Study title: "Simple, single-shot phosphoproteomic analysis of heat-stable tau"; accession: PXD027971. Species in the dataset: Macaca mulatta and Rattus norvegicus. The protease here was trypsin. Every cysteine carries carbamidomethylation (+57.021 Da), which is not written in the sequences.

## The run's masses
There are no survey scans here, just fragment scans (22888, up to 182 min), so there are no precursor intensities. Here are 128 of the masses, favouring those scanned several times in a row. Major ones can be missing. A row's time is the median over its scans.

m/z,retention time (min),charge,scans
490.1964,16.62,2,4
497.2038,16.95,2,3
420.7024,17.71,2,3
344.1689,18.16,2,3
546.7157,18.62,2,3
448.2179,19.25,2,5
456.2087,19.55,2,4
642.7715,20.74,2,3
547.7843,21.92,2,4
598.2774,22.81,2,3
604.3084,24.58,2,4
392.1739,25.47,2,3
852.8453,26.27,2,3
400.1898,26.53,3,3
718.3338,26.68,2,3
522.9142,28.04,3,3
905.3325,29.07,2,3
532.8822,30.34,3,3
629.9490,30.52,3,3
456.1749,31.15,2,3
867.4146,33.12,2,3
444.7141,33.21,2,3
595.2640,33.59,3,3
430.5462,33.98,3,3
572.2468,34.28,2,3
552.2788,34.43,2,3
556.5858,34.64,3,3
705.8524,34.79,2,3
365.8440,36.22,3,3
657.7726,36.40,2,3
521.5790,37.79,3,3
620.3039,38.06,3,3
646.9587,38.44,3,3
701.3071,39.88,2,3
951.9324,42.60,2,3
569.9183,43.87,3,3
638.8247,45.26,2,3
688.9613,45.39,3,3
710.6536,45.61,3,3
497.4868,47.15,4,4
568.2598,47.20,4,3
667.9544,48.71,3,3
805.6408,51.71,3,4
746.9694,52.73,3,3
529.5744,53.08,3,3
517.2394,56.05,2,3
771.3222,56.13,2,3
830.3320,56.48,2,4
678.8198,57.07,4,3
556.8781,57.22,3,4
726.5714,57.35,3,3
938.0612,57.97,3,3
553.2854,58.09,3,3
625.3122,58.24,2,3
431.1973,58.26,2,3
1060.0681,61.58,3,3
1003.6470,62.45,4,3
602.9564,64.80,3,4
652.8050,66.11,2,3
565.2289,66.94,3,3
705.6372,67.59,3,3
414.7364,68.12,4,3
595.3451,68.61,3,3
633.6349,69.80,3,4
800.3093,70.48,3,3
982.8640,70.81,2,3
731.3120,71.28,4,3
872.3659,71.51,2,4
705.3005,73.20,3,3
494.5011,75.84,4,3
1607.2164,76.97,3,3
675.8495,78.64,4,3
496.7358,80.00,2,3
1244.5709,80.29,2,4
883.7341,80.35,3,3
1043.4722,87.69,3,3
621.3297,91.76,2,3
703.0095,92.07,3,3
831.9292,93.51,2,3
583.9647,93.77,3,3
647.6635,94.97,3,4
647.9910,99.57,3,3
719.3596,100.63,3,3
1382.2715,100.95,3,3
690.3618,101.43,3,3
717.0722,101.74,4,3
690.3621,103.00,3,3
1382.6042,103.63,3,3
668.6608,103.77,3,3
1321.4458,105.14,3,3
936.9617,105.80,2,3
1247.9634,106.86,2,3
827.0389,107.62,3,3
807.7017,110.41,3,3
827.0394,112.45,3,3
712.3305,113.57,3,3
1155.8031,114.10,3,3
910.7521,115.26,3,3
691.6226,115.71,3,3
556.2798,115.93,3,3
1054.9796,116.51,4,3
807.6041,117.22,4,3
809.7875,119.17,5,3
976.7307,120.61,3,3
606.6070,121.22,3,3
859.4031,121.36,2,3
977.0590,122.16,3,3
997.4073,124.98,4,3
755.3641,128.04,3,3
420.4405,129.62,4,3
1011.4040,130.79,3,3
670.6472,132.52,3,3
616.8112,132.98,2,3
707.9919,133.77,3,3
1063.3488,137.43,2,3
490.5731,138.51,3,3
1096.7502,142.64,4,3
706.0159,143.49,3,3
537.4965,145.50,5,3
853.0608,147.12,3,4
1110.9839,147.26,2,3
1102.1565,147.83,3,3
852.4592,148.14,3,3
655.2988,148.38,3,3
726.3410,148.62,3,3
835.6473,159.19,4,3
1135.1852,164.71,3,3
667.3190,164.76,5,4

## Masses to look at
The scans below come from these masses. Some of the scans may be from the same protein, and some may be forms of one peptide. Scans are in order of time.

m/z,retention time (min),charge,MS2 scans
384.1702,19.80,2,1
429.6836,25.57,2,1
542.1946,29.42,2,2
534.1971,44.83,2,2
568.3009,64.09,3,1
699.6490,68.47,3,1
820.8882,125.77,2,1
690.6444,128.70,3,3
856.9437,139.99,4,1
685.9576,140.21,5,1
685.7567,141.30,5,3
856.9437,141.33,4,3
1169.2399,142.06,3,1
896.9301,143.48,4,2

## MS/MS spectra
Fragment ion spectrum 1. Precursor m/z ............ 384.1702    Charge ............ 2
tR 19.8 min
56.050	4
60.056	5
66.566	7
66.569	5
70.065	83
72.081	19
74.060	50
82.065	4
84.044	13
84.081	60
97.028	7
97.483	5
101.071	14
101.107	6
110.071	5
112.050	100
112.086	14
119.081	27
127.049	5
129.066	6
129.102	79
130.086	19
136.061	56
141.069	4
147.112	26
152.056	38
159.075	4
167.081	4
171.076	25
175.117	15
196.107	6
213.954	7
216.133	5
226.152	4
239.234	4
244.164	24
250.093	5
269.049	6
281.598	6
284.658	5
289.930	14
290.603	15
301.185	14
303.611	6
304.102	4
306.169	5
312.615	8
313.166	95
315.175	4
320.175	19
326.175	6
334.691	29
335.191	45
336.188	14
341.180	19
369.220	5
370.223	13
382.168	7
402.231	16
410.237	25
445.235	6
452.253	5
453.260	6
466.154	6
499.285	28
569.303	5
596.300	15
Interpretation: TS(ph)PTGPK
Chance of being right: 0.95
Competing matches: T(ph)SPTGPK (0.05)
From: Microtubule-associated protein RP/EB family member 3 (Mapre3, Q5XIT1, Rattus norvegicus)
Assigned peaks (first sequence): y1 (147.112), y2 (244.164), y3 (301.185), y4 (402.231), y5 (499.285), b2 (269.049), y1-H2O (129.102), y1-NH3 (130.086), y2-H2O (226.152), y6-H3PO4^2 (284.658), b2-H3PO4 (171.076), a1 (74.060), immonium P (70.065), immonium K-NH3 (84.081), immonium K (101.107)

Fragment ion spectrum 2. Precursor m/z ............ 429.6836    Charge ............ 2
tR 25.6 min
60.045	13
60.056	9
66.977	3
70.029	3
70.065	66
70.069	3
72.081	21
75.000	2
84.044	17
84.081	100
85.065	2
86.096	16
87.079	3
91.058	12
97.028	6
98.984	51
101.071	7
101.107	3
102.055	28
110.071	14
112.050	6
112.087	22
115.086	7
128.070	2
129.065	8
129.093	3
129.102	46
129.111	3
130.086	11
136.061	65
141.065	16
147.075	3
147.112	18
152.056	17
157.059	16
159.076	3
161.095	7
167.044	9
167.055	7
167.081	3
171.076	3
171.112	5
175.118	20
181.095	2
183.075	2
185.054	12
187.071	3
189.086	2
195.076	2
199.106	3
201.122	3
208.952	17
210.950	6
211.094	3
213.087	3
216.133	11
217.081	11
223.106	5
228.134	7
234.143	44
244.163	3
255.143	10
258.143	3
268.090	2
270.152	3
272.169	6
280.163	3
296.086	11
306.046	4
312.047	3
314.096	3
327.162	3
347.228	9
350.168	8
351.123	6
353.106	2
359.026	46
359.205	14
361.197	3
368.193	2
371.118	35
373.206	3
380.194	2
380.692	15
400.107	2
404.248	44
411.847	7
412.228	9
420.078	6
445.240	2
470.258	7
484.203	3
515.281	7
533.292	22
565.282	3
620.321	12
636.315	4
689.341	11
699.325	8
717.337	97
Interpretation: AS(ph)SEGLSK
Chance of being right: 0.99
From: Leucine zipper protein 1 (Luzp1, Q9ESV1, Rattus norvegicus)
Assigned peaks: y1 (147.112), y2 (234.143), y3 (347.228), y4 (404.248), y5 (533.292), y6 (620.321), y1-H2O (129.102), y1-NH3 (130.086), y2-H2O (216.133), y5-H2O (515.281), y5-H2O^2 (258.143), y7-H3PO4 (689.341), b2-H3PO4 (141.065), precursor-H3PO4^2 (380.692), immonium S (60.045), immonium E-H2O (84.044), immonium K-NH3 (84.081), immonium L/I (86.096), immonium K (101.107), immonium E (102.055)

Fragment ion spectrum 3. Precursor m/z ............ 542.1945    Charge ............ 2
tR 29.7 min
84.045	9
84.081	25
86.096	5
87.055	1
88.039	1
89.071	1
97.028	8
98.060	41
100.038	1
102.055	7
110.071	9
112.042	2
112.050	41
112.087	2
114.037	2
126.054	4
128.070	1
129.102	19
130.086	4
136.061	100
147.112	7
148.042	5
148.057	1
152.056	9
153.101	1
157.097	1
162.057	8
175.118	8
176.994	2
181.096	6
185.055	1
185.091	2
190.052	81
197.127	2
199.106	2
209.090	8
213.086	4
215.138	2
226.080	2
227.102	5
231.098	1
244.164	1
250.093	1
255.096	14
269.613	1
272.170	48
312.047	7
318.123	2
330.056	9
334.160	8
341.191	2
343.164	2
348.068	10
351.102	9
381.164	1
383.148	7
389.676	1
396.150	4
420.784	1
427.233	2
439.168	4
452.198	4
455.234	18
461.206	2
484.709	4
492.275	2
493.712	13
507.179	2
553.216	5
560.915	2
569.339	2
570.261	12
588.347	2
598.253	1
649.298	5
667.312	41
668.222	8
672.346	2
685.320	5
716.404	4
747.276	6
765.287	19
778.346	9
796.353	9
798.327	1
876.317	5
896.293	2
Interpretation: (ac)-M(ox)EPDNS(ph)PR
Chance of being right: 0.99
From: Protein phosphatase 1 regulatory subunit 1A (Ppp1r1a, P19103, Rattus norvegicus)
Assigned peaks: y1 (175.118), y2 (272.170), y3 (439.168), y4 (553.216), y6 (765.287), y6^2 (383.148), b1 (190.052), y3-H3PO4 (341.191), y4-H3PO4 (455.234), y5-H3PO4 (570.261), y6-H3PO4 (667.312), y6-H2O (747.276), y6-H3PO4^2 (334.160), y7-H3PO4 (796.353), y7-H2O (876.317), b2-CH4SO (255.096), a1 (162.057), immonium E-H2O (84.045), immonium N (87.055), immonium D (88.039), immonium E (102.055), immonium R-NH3 (112.087)

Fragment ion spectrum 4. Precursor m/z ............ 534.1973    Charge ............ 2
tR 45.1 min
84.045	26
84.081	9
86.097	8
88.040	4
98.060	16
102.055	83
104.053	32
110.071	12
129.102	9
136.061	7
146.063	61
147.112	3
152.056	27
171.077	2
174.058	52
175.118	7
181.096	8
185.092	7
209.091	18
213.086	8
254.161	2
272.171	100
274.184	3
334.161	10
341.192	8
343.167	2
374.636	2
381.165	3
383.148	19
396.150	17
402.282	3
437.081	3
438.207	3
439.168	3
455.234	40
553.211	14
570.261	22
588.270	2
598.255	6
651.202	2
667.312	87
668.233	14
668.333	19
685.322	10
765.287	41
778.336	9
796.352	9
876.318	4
Against scan 3, this peptide measures about 15.99 Da lighter. The peaks in common include scan 3's y1, y2, y3, y4, y6 and y6^2. Moved by the same mass: that scan's b1 to 174.058.
Interpretation: (ac)-MEPDNS(ph)PR
Chance of being right: 0.99
From: Protein phosphatase 1 regulatory subunit 1A (Ppp1r1a, P19103, Rattus norvegicus)
Assigned peaks: y1 (175.118), y2 (272.171), y3 (439.168), y4 (553.211), y5 (668.233), y6 (765.287), y6^2 (383.148), b1 (174.058), y2-H2O (254.161), y3-H3PO4 (341.192), y4-H3PO4 (455.234), y5-H3PO4 (570.261), y6-H3PO4 (667.312), y6-H3PO4^2 (334.161), y6-NH3^2 (374.636), y7-H3PO4 (796.352), y7-H2O (876.318), a1 (146.063), PD-CO internal (185.092), PD internal (213.086), immonium E-H2O (84.045), immonium D (88.040), immonium E (102.055), immonium M (104.053)

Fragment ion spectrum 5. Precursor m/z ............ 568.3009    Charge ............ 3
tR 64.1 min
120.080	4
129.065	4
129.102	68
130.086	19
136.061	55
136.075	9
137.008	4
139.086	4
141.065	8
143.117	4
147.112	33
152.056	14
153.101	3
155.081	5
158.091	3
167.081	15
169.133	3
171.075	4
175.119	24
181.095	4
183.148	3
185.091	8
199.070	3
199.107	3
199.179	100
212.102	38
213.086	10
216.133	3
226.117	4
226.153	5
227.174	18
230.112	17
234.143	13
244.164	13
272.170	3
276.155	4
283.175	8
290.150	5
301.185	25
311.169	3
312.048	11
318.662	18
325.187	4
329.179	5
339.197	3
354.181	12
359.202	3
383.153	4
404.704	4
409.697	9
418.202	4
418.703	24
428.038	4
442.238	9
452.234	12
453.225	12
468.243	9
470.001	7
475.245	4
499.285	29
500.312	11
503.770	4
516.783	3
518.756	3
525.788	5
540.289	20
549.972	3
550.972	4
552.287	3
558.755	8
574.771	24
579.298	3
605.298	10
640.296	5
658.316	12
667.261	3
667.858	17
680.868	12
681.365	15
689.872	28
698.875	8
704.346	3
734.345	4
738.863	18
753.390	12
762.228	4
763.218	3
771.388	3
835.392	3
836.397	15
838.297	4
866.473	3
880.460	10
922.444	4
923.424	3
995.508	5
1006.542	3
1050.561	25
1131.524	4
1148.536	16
Compared with scan 1, the neutral mass is about 935.56 Da heavier. Recurring here: scan 1's y1, y2, y3 and y5.
Interpretation: LIGTAVPQRTS(ph)PTGPK
Chance of being right: 0.85
Competing matches: LIGTAVPQRT(ph)SPTGPK (0.05)
From: Microtubule-associated protein RP/EB family member 3 (Mapre3, Q5XIT1, Rattus norvegicus)
Assigned peaks (first sequence): y1 (147.112), y2 (244.164), y3 (301.185), y5 (499.285), y8 (923.424), y10 (1148.536), y10^2 (574.771), y14^2 (738.863), b2 (227.174), y1-H2O (129.102), y1-NH3 (130.086), y2-H2O (226.153), y3-H2O (283.175), y10-H3PO4 (1050.561), y10-NH3 (1131.524), y10-H3PO4^2 (525.788), y14-H3PO4^2 (689.872), a2 (199.179), GTA-H2O internal (212.102), GTA internal (230.112), VPQ internal (325.187), GTAV internal (329.179)

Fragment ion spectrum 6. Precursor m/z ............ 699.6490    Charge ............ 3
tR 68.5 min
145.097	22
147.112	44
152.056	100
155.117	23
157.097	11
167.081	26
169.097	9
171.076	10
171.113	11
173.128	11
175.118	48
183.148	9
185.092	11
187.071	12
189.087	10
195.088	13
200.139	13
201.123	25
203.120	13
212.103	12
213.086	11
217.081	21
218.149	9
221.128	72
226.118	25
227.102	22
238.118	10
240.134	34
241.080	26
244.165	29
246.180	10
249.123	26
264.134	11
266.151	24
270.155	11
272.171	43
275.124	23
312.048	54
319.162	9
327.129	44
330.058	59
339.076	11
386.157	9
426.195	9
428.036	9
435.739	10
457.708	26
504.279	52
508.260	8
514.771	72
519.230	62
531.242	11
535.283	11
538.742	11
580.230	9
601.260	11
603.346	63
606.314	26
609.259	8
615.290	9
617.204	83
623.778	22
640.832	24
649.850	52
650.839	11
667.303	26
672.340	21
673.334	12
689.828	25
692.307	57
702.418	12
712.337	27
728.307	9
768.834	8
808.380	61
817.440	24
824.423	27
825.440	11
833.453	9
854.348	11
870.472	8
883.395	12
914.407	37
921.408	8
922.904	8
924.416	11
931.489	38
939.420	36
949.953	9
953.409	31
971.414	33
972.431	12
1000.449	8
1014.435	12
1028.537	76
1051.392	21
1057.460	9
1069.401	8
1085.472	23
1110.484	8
Interpretation: TFS(ph)DSAHGSVPNDVVGKGDK
Chance of being right: 0.45
Competing matches: TFSDSAHGS(ph)VPNDVVGKGDK (0.25); TFSDS(ph)AHGSVPNDVVGKGDK (0.20); T(ph)FSDSAHGSVPNDVVGKGDK (0.05)
From: Leucine zipper protein 1 (Luzp1, Q9ESV1, Rattus norvegicus)
Assigned peaks (first sequence): y1 (147.112), y3 (319.162), y5 (504.279), y6 (603.346), y7 (702.418), y8 (817.440), y9 (931.489), y10 (1028.537), y10^2 (514.771), b2 (249.123), b10 (1069.401), b7-H3PO4 (728.307), b10-H3PO4 (971.414), b10-H2O (1051.392), a2 (221.128), PND internal (327.129), VPND internal (426.195)

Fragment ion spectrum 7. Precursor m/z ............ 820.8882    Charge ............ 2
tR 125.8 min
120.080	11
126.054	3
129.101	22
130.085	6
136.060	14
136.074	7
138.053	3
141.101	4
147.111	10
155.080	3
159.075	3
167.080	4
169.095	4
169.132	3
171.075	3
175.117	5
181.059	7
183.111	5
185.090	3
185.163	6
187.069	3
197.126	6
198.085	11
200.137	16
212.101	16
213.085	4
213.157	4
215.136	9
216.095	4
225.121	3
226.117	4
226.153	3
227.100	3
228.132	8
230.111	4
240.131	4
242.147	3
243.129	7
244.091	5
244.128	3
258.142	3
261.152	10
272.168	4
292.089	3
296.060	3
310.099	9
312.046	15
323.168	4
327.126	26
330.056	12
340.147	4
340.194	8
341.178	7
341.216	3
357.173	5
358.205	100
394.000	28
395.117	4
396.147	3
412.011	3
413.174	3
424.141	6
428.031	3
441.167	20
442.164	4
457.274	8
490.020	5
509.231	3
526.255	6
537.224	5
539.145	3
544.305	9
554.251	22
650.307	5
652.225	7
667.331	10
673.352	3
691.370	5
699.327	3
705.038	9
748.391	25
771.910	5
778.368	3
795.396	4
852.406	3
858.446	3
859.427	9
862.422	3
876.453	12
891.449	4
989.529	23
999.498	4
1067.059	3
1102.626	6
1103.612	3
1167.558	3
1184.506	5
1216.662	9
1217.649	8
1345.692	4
Interpretation: S(ph)QENILQGFSVPNK
Chance of being right: 0.99
From: Leucine zipper protein 1 (Luzp1, Q9ESV1, Rattus norvegicus)
Assigned peaks: y1 (147.111), y2 (261.152), y3 (358.205), y4 (457.274), y5 (544.305), y6 (691.370), y7 (748.391), y8 (876.453), y9 (989.529), y10 (1102.626), y11 (1216.662), y12 (1345.692), y12^2 (673.352), b2 (296.060), b4 (539.145), b5 (652.225), y1-H2O (129.101), y1-NH3 (130.085), y2-NH3 (244.128), y3-H2O (340.194), y3-NH3 (341.178), y8-H2O (858.446), y8-NH3 (859.427), b2-H3PO4 (198.085), b3-H3PO4 (327.126), b4-H3PO4 (441.167), b5-H3PO4 (554.251), b6-H3PO4 (667.331), b7-H3PO4 (795.396), b8-H3PO4 (852.406), VP-CO internal (169.132), VP internal (197.126), NI-CO internal (200.137), PN internal (212.101), EN-CO internal (216.095), NI internal (228.132), LQ internal (242.147), EN internal (244.091), NIL internal (341.216), ENI internal (357.173), immonium F (120.080)

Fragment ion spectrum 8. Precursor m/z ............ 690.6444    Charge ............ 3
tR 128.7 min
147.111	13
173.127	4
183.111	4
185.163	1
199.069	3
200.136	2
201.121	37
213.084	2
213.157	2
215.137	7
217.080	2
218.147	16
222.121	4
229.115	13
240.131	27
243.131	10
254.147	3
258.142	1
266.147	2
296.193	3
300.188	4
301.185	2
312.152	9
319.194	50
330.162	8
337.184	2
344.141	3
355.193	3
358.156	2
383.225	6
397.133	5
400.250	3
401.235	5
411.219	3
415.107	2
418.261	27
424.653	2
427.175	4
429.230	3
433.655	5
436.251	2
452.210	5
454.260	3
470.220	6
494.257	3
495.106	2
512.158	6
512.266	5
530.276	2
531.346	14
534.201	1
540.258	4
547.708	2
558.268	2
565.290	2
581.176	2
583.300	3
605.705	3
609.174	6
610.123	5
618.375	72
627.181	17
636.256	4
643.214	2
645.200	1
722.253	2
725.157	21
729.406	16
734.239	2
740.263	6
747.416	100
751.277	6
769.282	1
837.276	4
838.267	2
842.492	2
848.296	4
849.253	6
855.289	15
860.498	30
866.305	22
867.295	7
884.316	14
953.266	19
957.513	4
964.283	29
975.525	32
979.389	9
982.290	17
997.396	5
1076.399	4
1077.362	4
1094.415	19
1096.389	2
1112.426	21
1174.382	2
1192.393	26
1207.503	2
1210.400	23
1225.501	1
Interpretation: EKPDS(ph)DDDLDIESLVTAK
Chance of being right: 0.99
From: Leucine zipper protein 1 (Luzp1, Q9ESV1, Rattus norvegicus)
Assigned peaks: y1 (147.111), y2 (218.147), y3 (319.194), y4 (418.261), y5 (531.346), y6 (618.375), y7 (747.416), y8 (860.498), y9 (975.525), b2 (258.142), b3 (355.193), b4 (470.220), b8 (982.290), b10 (1210.400), b10^2 (605.705), y2-H2O (200.136), y2-NH3 (201.121), y3-H2O (301.185), y4-H2O (400.250), y4-NH3 (401.235), y7-H2O (729.406), y8-H2O (842.492), y9-H2O (957.513), b2-H2O (240.131), b3-H2O (337.184), b4-H2O (452.210), b7-H2O (849.253), b8-H3PO4 (884.316), b8-H2O (964.283), b9-H3PO4 (997.396), b9-H2O (1077.362), b10-H3PO4 (1112.426), b10-H2O (1192.393), b11-H3PO4 (1225.501), LV-CO internal (185.163), ES-H2O internal (199.069), PD internal (213.084), LV internal (213.157), IE-CO internal (215.137), ES internal (217.080), DL internal (229.115), IE internal (243.131), SLV internal (300.188), IES-H2O internal (312.152), IES internal (330.162), DDL internal (344.141), DIE internal (358.156), ESLV internal (429.230), PDS(ph)D internal (495.106), PDS(ph)DDD internal (725.157)

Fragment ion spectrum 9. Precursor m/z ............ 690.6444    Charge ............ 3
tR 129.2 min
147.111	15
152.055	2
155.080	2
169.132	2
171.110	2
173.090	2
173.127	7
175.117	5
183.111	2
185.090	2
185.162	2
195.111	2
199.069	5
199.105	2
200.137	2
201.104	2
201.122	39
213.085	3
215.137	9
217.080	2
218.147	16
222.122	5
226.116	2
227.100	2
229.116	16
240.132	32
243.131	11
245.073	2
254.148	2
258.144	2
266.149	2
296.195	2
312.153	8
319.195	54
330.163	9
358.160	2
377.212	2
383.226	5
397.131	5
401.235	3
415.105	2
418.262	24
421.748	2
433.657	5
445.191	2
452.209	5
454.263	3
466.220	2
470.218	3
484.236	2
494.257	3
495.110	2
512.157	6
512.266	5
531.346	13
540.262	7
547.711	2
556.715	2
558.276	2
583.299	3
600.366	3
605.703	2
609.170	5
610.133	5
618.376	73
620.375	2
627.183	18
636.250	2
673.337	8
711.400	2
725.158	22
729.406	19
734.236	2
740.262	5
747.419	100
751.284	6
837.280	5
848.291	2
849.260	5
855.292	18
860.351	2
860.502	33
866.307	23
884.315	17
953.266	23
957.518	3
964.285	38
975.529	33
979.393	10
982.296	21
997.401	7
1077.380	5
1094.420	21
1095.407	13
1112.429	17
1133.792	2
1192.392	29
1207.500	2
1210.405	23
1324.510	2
The same precursor as scan 8. Recurring here: that scan's y2, y3, y4, y5, y6, y7, y8 and y9.
Interpretation: EKPDS(ph)DDDLDIESLVTAK
Chance of being right: 0.99
From: Leucine zipper protein 1 (Luzp1, Q9ESV1, Rattus norvegicus)
Assigned peaks: y1 (147.111), y2 (218.147), y3 (319.195), y4 (418.262), y5 (531.346), y6 (618.376), y7 (747.419), y8 (860.502), y9 (975.529), b2 (258.144), b4 (470.218), b8 (982.296), b10 (1210.405), b10^2 (605.703), y2-H2O (200.137), y2-NH3 (201.122), y4-NH3 (401.235), y6-H2O (600.366), y7-H2O (729.406), y8-H2O^2 (421.748), y9-H2O (957.518), b2-H2O (240.132), b4-H2O (452.209), b4-NH3^2 (227.100), b6-H2O (734.236), b7-H2O (849.260), b8-H3PO4 (884.315), b8-H2O (964.285), b9-H3PO4 (997.401), b10-H3PO4 (1112.429), b10-H2O (1192.392), b10-H3PO4^2 (556.715), TA-H2O internal (155.080), TA internal (173.090), PD-CO internal (185.090), ES-H2O internal (199.069), PD internal (213.085), IE-CO internal (215.137), ES internal (217.080), DL internal (229.116), IE internal (243.131), IES-H2O internal (312.153), IES internal (330.163), DIE internal (358.160), DIES internal (445.191), PDS(ph)D internal (495.110), PDS(ph)DD internal (610.133), PDS(ph)DDD internal (725.158)

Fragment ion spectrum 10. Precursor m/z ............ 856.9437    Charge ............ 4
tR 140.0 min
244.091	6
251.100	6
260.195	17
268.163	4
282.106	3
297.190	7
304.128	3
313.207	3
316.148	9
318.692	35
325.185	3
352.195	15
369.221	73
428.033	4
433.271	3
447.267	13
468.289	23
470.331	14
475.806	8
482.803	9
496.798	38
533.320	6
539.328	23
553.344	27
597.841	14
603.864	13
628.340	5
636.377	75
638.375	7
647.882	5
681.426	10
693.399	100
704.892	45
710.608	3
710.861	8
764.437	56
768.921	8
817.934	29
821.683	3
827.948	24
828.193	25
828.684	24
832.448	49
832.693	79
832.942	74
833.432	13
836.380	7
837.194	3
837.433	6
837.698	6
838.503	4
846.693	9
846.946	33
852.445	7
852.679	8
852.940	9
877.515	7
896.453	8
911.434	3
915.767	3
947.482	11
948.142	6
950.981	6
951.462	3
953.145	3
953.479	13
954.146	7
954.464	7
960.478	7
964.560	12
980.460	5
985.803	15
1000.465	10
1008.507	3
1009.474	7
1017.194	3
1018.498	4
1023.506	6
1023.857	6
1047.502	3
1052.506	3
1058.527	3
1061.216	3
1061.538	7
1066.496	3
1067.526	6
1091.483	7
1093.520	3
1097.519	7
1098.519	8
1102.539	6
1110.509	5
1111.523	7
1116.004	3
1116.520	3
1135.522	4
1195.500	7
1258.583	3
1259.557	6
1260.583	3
Interpretation: RRPTPATLVLTSDQSS(ph)PEVDEDRIPNPLLK
Chance of being right: 0.95
From: Protein phosphatase 1 regulatory subunit 1A (Ppp1r1a, P19103, Rattus norvegicus)
Assigned peaks: y2 (260.195), y4 (470.331), y6 (681.426), y8^2 (475.806), y9^2 (533.320), y10^2 (597.841), y14^2 (817.934), y18^2 (1066.496), b2 (313.207), b8^2 (447.267), b9^2 (496.798), b10^2 (553.344), b11^2 (603.864), b13^2 (704.892), b14^2 (768.921), b26^3 (985.803), b12-H2O^2 (638.375), b16-H3PO4^2 (846.946), b18-NH3^2 (1000.465), precursor-H3PO4^4 (832.448), precursor-NH3^4 (852.679), IPN internal (325.185), precursor-H3PO4^4 13C (832.693), precursor-H3PO4^4 13C2 (832.942)

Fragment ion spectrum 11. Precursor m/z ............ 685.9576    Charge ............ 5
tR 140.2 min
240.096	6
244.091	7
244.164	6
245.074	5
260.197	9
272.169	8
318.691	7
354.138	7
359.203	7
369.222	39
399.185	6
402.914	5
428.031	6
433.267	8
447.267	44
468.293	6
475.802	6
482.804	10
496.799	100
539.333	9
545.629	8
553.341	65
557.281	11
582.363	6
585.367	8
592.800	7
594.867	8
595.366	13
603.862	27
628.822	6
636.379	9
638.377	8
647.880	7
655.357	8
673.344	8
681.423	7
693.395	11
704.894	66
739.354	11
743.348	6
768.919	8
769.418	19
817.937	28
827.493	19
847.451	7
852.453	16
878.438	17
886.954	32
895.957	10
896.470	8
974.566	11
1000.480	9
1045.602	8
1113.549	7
Interpretation: RRPTPATLVLTSDQSS(ph)PEVDEDRIPNPLLK selected as M+1
Chance of being right: 0.85
Competing matches: RRPTPATLVLTSDQS(ph)SPEVDEDRIPNPLLK selected as M+1 (0.05)
From: Protein phosphatase 1 regulatory subunit 1A (Ppp1r1a, P19103, Rattus norvegicus)
Assigned peaks (first sequence): y2 (260.197), y6 (681.423), y8^2 (475.802), y11^2 (655.357), y13^2 (769.418), y14^2 (817.937), y14^3 (545.629), b8^2 (447.267), b9^2 (496.799), b10^2 (553.341), b11^2 (603.862), b11^3 (402.914), b13^2 (704.894), b14^2 (768.919), b16^2 (895.957), y15-H3PO4^2 (852.453), b9-H2O (974.566), b11-H2O^2 (594.867), b11-NH3^2 (595.366), b12-H2O^2 (638.377), b18-NH3^2 (1000.480), DQ internal (244.091), DE internal (245.074)

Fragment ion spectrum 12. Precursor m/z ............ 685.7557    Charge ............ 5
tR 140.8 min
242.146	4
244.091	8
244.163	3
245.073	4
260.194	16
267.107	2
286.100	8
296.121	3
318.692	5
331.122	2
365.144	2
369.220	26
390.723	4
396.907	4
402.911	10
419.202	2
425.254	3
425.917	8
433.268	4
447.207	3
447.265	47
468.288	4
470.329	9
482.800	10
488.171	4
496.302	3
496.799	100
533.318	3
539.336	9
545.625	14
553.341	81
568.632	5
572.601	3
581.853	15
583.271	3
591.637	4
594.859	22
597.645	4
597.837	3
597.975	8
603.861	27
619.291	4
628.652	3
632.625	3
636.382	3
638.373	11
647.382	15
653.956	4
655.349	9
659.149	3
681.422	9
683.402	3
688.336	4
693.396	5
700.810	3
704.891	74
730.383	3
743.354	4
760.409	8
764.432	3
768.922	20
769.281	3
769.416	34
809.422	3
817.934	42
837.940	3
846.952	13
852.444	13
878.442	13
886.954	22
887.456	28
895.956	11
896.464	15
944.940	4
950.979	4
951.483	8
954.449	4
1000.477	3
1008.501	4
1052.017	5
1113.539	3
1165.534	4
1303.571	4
Same neutral mass as scan 10, in a different charge state. The peaks in common include scan 10's b13^2, b14^2, y2, y4, y6, y9^2, y10^2 and y14^2.
Interpretation: RRPTPATLVLTSDQSS(ph)PEVDEDRIPNPLLK
Chance of being right: 0.98
From: Protein phosphatase 1 regulatory subunit 1A (Ppp1r1a, P19103, Rattus norvegicus)
Assigned peaks: y2 (260.194), y4 (470.329), y6 (681.422), y9^2 (533.318), y10^2 (597.837), y11^2 (655.349), y13^2 (769.416), y14^2 (817.934), y14^3 (545.625), y16^2 (944.940), b7^2 (390.723), b8^2 (447.265), b9^2 (496.799), b10^2 (553.341), b11^2 (603.861), b11^3 (402.911), b12^2 (647.382), b13^2 (704.891), b14^2 (768.922), y14-NH3^2 (809.422), y15-H3PO4^2 (852.444), y16-H3PO4^2 (895.956), b11-H2O^2 (594.859), b12-H2O^2 (638.373), b14-NH3^2 (760.409), b16-H3PO4^2 (846.952), b18-NH3^2 (1000.477), DQ internal (244.091), DE internal (245.073), SDQ internal (331.122), y16-H3PO4^2 13C (896.464)

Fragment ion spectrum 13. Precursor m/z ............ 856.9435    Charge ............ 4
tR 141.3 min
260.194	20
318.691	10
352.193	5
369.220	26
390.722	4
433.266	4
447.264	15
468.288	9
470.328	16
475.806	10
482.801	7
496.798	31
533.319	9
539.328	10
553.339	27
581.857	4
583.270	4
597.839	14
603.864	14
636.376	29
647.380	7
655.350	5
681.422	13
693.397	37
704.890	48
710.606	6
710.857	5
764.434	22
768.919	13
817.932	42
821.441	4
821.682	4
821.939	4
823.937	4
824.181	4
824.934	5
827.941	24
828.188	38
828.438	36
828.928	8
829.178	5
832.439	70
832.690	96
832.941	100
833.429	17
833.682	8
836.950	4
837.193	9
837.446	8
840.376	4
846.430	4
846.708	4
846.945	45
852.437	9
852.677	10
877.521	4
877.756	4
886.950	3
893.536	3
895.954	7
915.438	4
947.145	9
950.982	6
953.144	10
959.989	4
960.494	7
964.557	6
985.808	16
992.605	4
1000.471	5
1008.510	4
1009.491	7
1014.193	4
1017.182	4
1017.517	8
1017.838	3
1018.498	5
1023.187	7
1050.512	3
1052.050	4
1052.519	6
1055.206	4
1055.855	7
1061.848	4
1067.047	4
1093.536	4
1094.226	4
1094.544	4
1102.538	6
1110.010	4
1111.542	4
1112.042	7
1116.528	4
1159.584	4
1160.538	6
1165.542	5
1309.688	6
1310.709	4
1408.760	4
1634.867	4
Same precursor as scan 10. Recurring here: scan 10's b26^3, y2, y4, y6, y8^2, y9^2, y10^2 and y14^2.
Interpretation: RRPTPATLVLTSDQSS(ph)PEVDEDRIPNPLLK
Chance of being right: 0.95
From: Protein phosphatase 1 regulatory subunit 1A (Ppp1r1a, P19103, Rattus norvegicus)
Assigned peaks: y2 (260.194), y4 (470.328), y6 (681.422), y8^2 (475.806), y9^2 (533.319), y10^2 (597.839), y11 (1309.688), y11^2 (655.350), y12 (1408.760), y14 (1634.867), y14^2 (817.932), y19^2 (1110.010), y20^2 (1160.538), b7^2 (390.722), b8^2 (447.264), b9^2 (496.798), b10^2 (553.339), b11^2 (603.864), b12^2 (647.380), b13^2 (704.890), b14^2 (768.919), b24^3 (915.438), b26^3 (985.808), b28^3 (1055.855), b29^3 (1093.536), y16-H3PO4^2 (895.954), y20-H3PO4^2 (1111.542), b16-H3PO4^2 (846.945), b18-H3PO4^2 (959.989), b18-NH3^2 (1000.471), b20-H3PO4^2 (1067.047), precursor-H3PO4^4 (832.439), precursor-H2O^4 (852.437), precursor-NH3^4 (852.677), precursor-H3PO4^4 13C (832.690), precursor-H3PO4^4 13C2 (832.941), b18-H3PO4^2 13C (960.494), y20-H3PO4^2 13C (1112.042)

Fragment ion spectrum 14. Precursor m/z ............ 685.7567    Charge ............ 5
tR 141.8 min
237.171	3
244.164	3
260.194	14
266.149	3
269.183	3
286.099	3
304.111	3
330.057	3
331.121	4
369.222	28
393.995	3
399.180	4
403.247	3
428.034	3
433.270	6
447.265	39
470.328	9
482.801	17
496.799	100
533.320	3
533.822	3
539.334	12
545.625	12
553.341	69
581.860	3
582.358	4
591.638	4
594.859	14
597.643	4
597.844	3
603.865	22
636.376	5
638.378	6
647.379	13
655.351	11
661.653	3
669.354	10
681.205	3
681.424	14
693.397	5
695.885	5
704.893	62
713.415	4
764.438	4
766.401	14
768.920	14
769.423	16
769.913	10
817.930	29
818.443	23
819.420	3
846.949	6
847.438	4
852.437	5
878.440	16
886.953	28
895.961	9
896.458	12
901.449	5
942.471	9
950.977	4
Same neutral mass as scan 10, in a different charge state, but 2 min later. The peaks in common include scan 10's b13^2, b14^2, y2, y4, y6, y9^2, y10^2 and y14^2.
Interpretation: RRPTPATLVLTSDQSS(ph)PEVDEDRIPNPLLK
Chance of being right: 0.90
Competing matches: RRPTPATLVLTSDQS(ph)SPEVDEDRIPNPLLK (0.05)
From: Protein phosphatase 1 regulatory subunit 1A (Ppp1r1a, P19103, Rattus norvegicus)
Assigned peaks (first sequence): y2 (260.194), y4 (470.328), y6 (681.424), y9^2 (533.320), y10^2 (597.844), y11^2 (655.351), y14^2 (817.930), y14^3 (545.625), b8^2 (447.265), b9^2 (496.799), b10^2 (553.341), b11^2 (603.865), b12^2 (647.379), b13^2 (704.893), b14^2 (768.920), y15-H3PO4^2 (852.437), y16-H3PO4^2 (895.961), b11-H2O^2 (594.859), b12-H2O^2 (638.378), b13-H2O^2 (695.885), b16-H3PO4^2 (846.949), TSD-H2O internal (286.099), TSD internal (304.111), SDQ internal (331.121), y9^2 13C (533.822), b14^2 13C (769.423), y16-H3PO4^2 13C (896.458)

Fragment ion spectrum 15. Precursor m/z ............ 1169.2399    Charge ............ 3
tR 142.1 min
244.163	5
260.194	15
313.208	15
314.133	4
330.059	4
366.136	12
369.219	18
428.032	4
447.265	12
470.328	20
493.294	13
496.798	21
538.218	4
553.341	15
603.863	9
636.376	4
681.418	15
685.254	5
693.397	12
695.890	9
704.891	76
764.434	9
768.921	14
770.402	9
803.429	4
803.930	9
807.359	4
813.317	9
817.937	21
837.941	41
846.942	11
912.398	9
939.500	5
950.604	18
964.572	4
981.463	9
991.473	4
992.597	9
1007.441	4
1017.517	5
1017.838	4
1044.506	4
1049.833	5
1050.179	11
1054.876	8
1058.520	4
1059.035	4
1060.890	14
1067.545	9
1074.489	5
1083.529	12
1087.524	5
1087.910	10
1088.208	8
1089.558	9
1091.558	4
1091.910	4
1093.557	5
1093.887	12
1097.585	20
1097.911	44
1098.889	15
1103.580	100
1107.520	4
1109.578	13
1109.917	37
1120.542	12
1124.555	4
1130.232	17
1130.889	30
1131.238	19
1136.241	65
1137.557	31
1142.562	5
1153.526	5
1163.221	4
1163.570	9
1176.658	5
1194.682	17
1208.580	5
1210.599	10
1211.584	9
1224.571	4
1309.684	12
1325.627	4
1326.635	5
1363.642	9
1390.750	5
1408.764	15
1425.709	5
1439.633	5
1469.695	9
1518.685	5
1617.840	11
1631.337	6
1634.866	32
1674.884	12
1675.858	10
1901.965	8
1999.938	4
Interpretation: RRPTPATLVLTS(ph)DQSS(ph)PEVDEDRIPNPLLK selected as M+1
Chance of being right: 0.60
Competing matches: RRPTPATLVLTSDQS(ph)S(ph)PEVDEDRIPNPLLK selected as M+1 (0.30)
From: Protein phosphatase 1 regulatory subunit 1A (Ppp1r1a, P19103, Rattus norvegicus)
Assigned peaks (first sequence): y2 (260.194), y4 (470.328), y6 (681.418), y8 (950.604), y10 (1194.682), y11 (1309.684), y12 (1408.764), y12^2 (704.891), y14 (1634.866), y14^2 (817.937), b2 (313.208), b8^2 (447.265), b9 (992.597), b9^2 (496.798), b10^2 (553.341), b11^2 (603.863), y10-H2O (1176.658), y12-H2O (1390.750), y14-NH3 (1617.840), y17-NH3 (1999.938), b4-H2O (493.294), b13-H3PO4^2 (695.890), b15-H3PO4^2 (803.429), b24-H3PO4^2 (1363.642), precursor-H3PO4^3 (1136.241), precursor-NH3^3 (1163.221), b15-H3PO4^2 13C (803.930)

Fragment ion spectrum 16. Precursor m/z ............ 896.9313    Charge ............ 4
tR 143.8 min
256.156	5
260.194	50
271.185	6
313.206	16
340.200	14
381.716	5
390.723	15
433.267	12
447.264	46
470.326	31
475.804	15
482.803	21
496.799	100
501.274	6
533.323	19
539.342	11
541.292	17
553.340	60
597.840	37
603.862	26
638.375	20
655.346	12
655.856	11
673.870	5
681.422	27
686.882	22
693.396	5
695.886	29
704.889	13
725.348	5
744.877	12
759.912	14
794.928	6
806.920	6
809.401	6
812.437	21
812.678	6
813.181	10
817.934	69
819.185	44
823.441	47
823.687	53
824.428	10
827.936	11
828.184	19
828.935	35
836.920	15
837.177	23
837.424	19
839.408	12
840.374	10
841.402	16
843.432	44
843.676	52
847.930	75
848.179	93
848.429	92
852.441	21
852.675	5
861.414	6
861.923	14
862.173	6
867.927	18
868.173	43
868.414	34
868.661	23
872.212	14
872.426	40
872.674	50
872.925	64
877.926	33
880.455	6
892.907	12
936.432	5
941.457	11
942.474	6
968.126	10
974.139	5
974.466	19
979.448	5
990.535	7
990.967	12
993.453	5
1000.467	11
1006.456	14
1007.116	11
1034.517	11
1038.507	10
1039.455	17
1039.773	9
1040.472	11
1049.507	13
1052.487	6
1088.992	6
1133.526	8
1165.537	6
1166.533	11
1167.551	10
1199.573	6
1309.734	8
Against scan 14, the neutral mass is about 159.95 Da heavier. Recurring here: scan 14's b11^2, y2, y4, y6, y9^2, y10^2, y11^2 and y14^2.
Interpretation: RRPTPATLVLTS(ph)DQS(ph)S(ph)PEVDEDRIPNPLLK
Chance of being right: 0.90
Competing matches: RRPTPATLVLT(ph)SDQS(ph)S(ph)PEVDEDRIPNPLLK (0.05)
From: Protein phosphatase 1 regulatory subunit 1A (Ppp1r1a, P19103, Rattus norvegicus)
Assigned peaks (first sequence): y2 (260.194), y4 (470.326), y6 (681.422), y8^2 (475.804), y9^2 (533.323), y10^2 (597.840), y11^2 (655.346), y12^2 (704.889), y14^2 (817.934), b2 (313.206), b4^2 (256.156), b6^2 (340.200), b7^2 (390.723), b8^2 (447.264), b9^2 (496.799), b10^2 (553.340), b11^2 (603.862), b13^2 (744.877), y15-H3PO4^2 (852.441), y15-NH3^2 (892.907), b7-H2O^2 (381.716), b12-H3PO4^2 (638.375), b13-H3PO4^2 (695.886), b14-H3PO4^2 (759.912), precursor-H3PO4^4 (872.426), precursor-H3PO4^4 13C (872.674), precursor-H3PO4^4 13C2 (872.925)

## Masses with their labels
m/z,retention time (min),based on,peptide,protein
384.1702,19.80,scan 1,TS(ph)PTGPK (site uncertain),Mapre3
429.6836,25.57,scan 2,AS(ph)SEGLSK,Luzp1
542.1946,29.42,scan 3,(ac)-M(ox)EPDNS(ph)PR,Ppp1r1a
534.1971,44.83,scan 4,(ac)-MEPDNS(ph)PR,Ppp1r1a
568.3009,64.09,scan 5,LIGTAVPQRTS(ph)PTGPK (site uncertain),Mapre3
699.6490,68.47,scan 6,TFS(ph)DSAHGSVPNDVVGKGDK (site uncertain),Luzp1
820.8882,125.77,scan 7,S(ph)QENILQGFSVPNK,Luzp1
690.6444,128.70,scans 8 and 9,EKPDS(ph)DDDLDIESLVTAK,Luzp1
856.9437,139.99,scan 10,RRPTPATLVLTSDQSS(ph)PEVDEDRIPNPLLK,Ppp1r1a
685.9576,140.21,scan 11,RRPTPATLVLTSDQSS(ph)PEVDEDRIPNPLLK selected as M+1 (site uncertain),Ppp1r1a
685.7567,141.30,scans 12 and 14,RRPTPATLVLTSDQSS(ph)PEVDEDRIPNPLLK,Ppp1r1a
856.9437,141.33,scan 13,RRPTPATLVLTSDQSS(ph)PEVDEDRIPNPLLK,Ppp1r1a
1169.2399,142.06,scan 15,RRPTPATLVLTS(ph)DQSS(ph)PEVDEDRIPNPLLK selected as M+1 (site uncertain),Ppp1r1a
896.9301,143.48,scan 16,RRPTPATLVLTS(ph)DQS(ph)S(ph)PEVDEDRIPNPLLK (site uncertain),Ppp1r1a

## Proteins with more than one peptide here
- Scans 1 and 5: 2 peptides of Microtubule-associated protein RP/EB family member 3 (Mapre3, Q5XIT1, Rattus norvegicus). These scans cover residues 152-167 of its 281 residues.
- Scans 2, 6, 7, 8 and 9: 4 peptides of Leucine zipper protein 1 (Luzp1, Q9ESV1, Rattus norvegicus). These scans cover residues 511-530, 574-581, 612-625 and 656-673 of its 1051 residues.
- Scans 3, 4, 10, 11, 12, 13, 14, 15 and 16: 2 peptides of Protein phosphatase 1 regulatory subunit 1A (Ppp1r1a, P19103, Rattus norvegicus). These scans cover residues 1-8 and 32-61 of its 171 residues.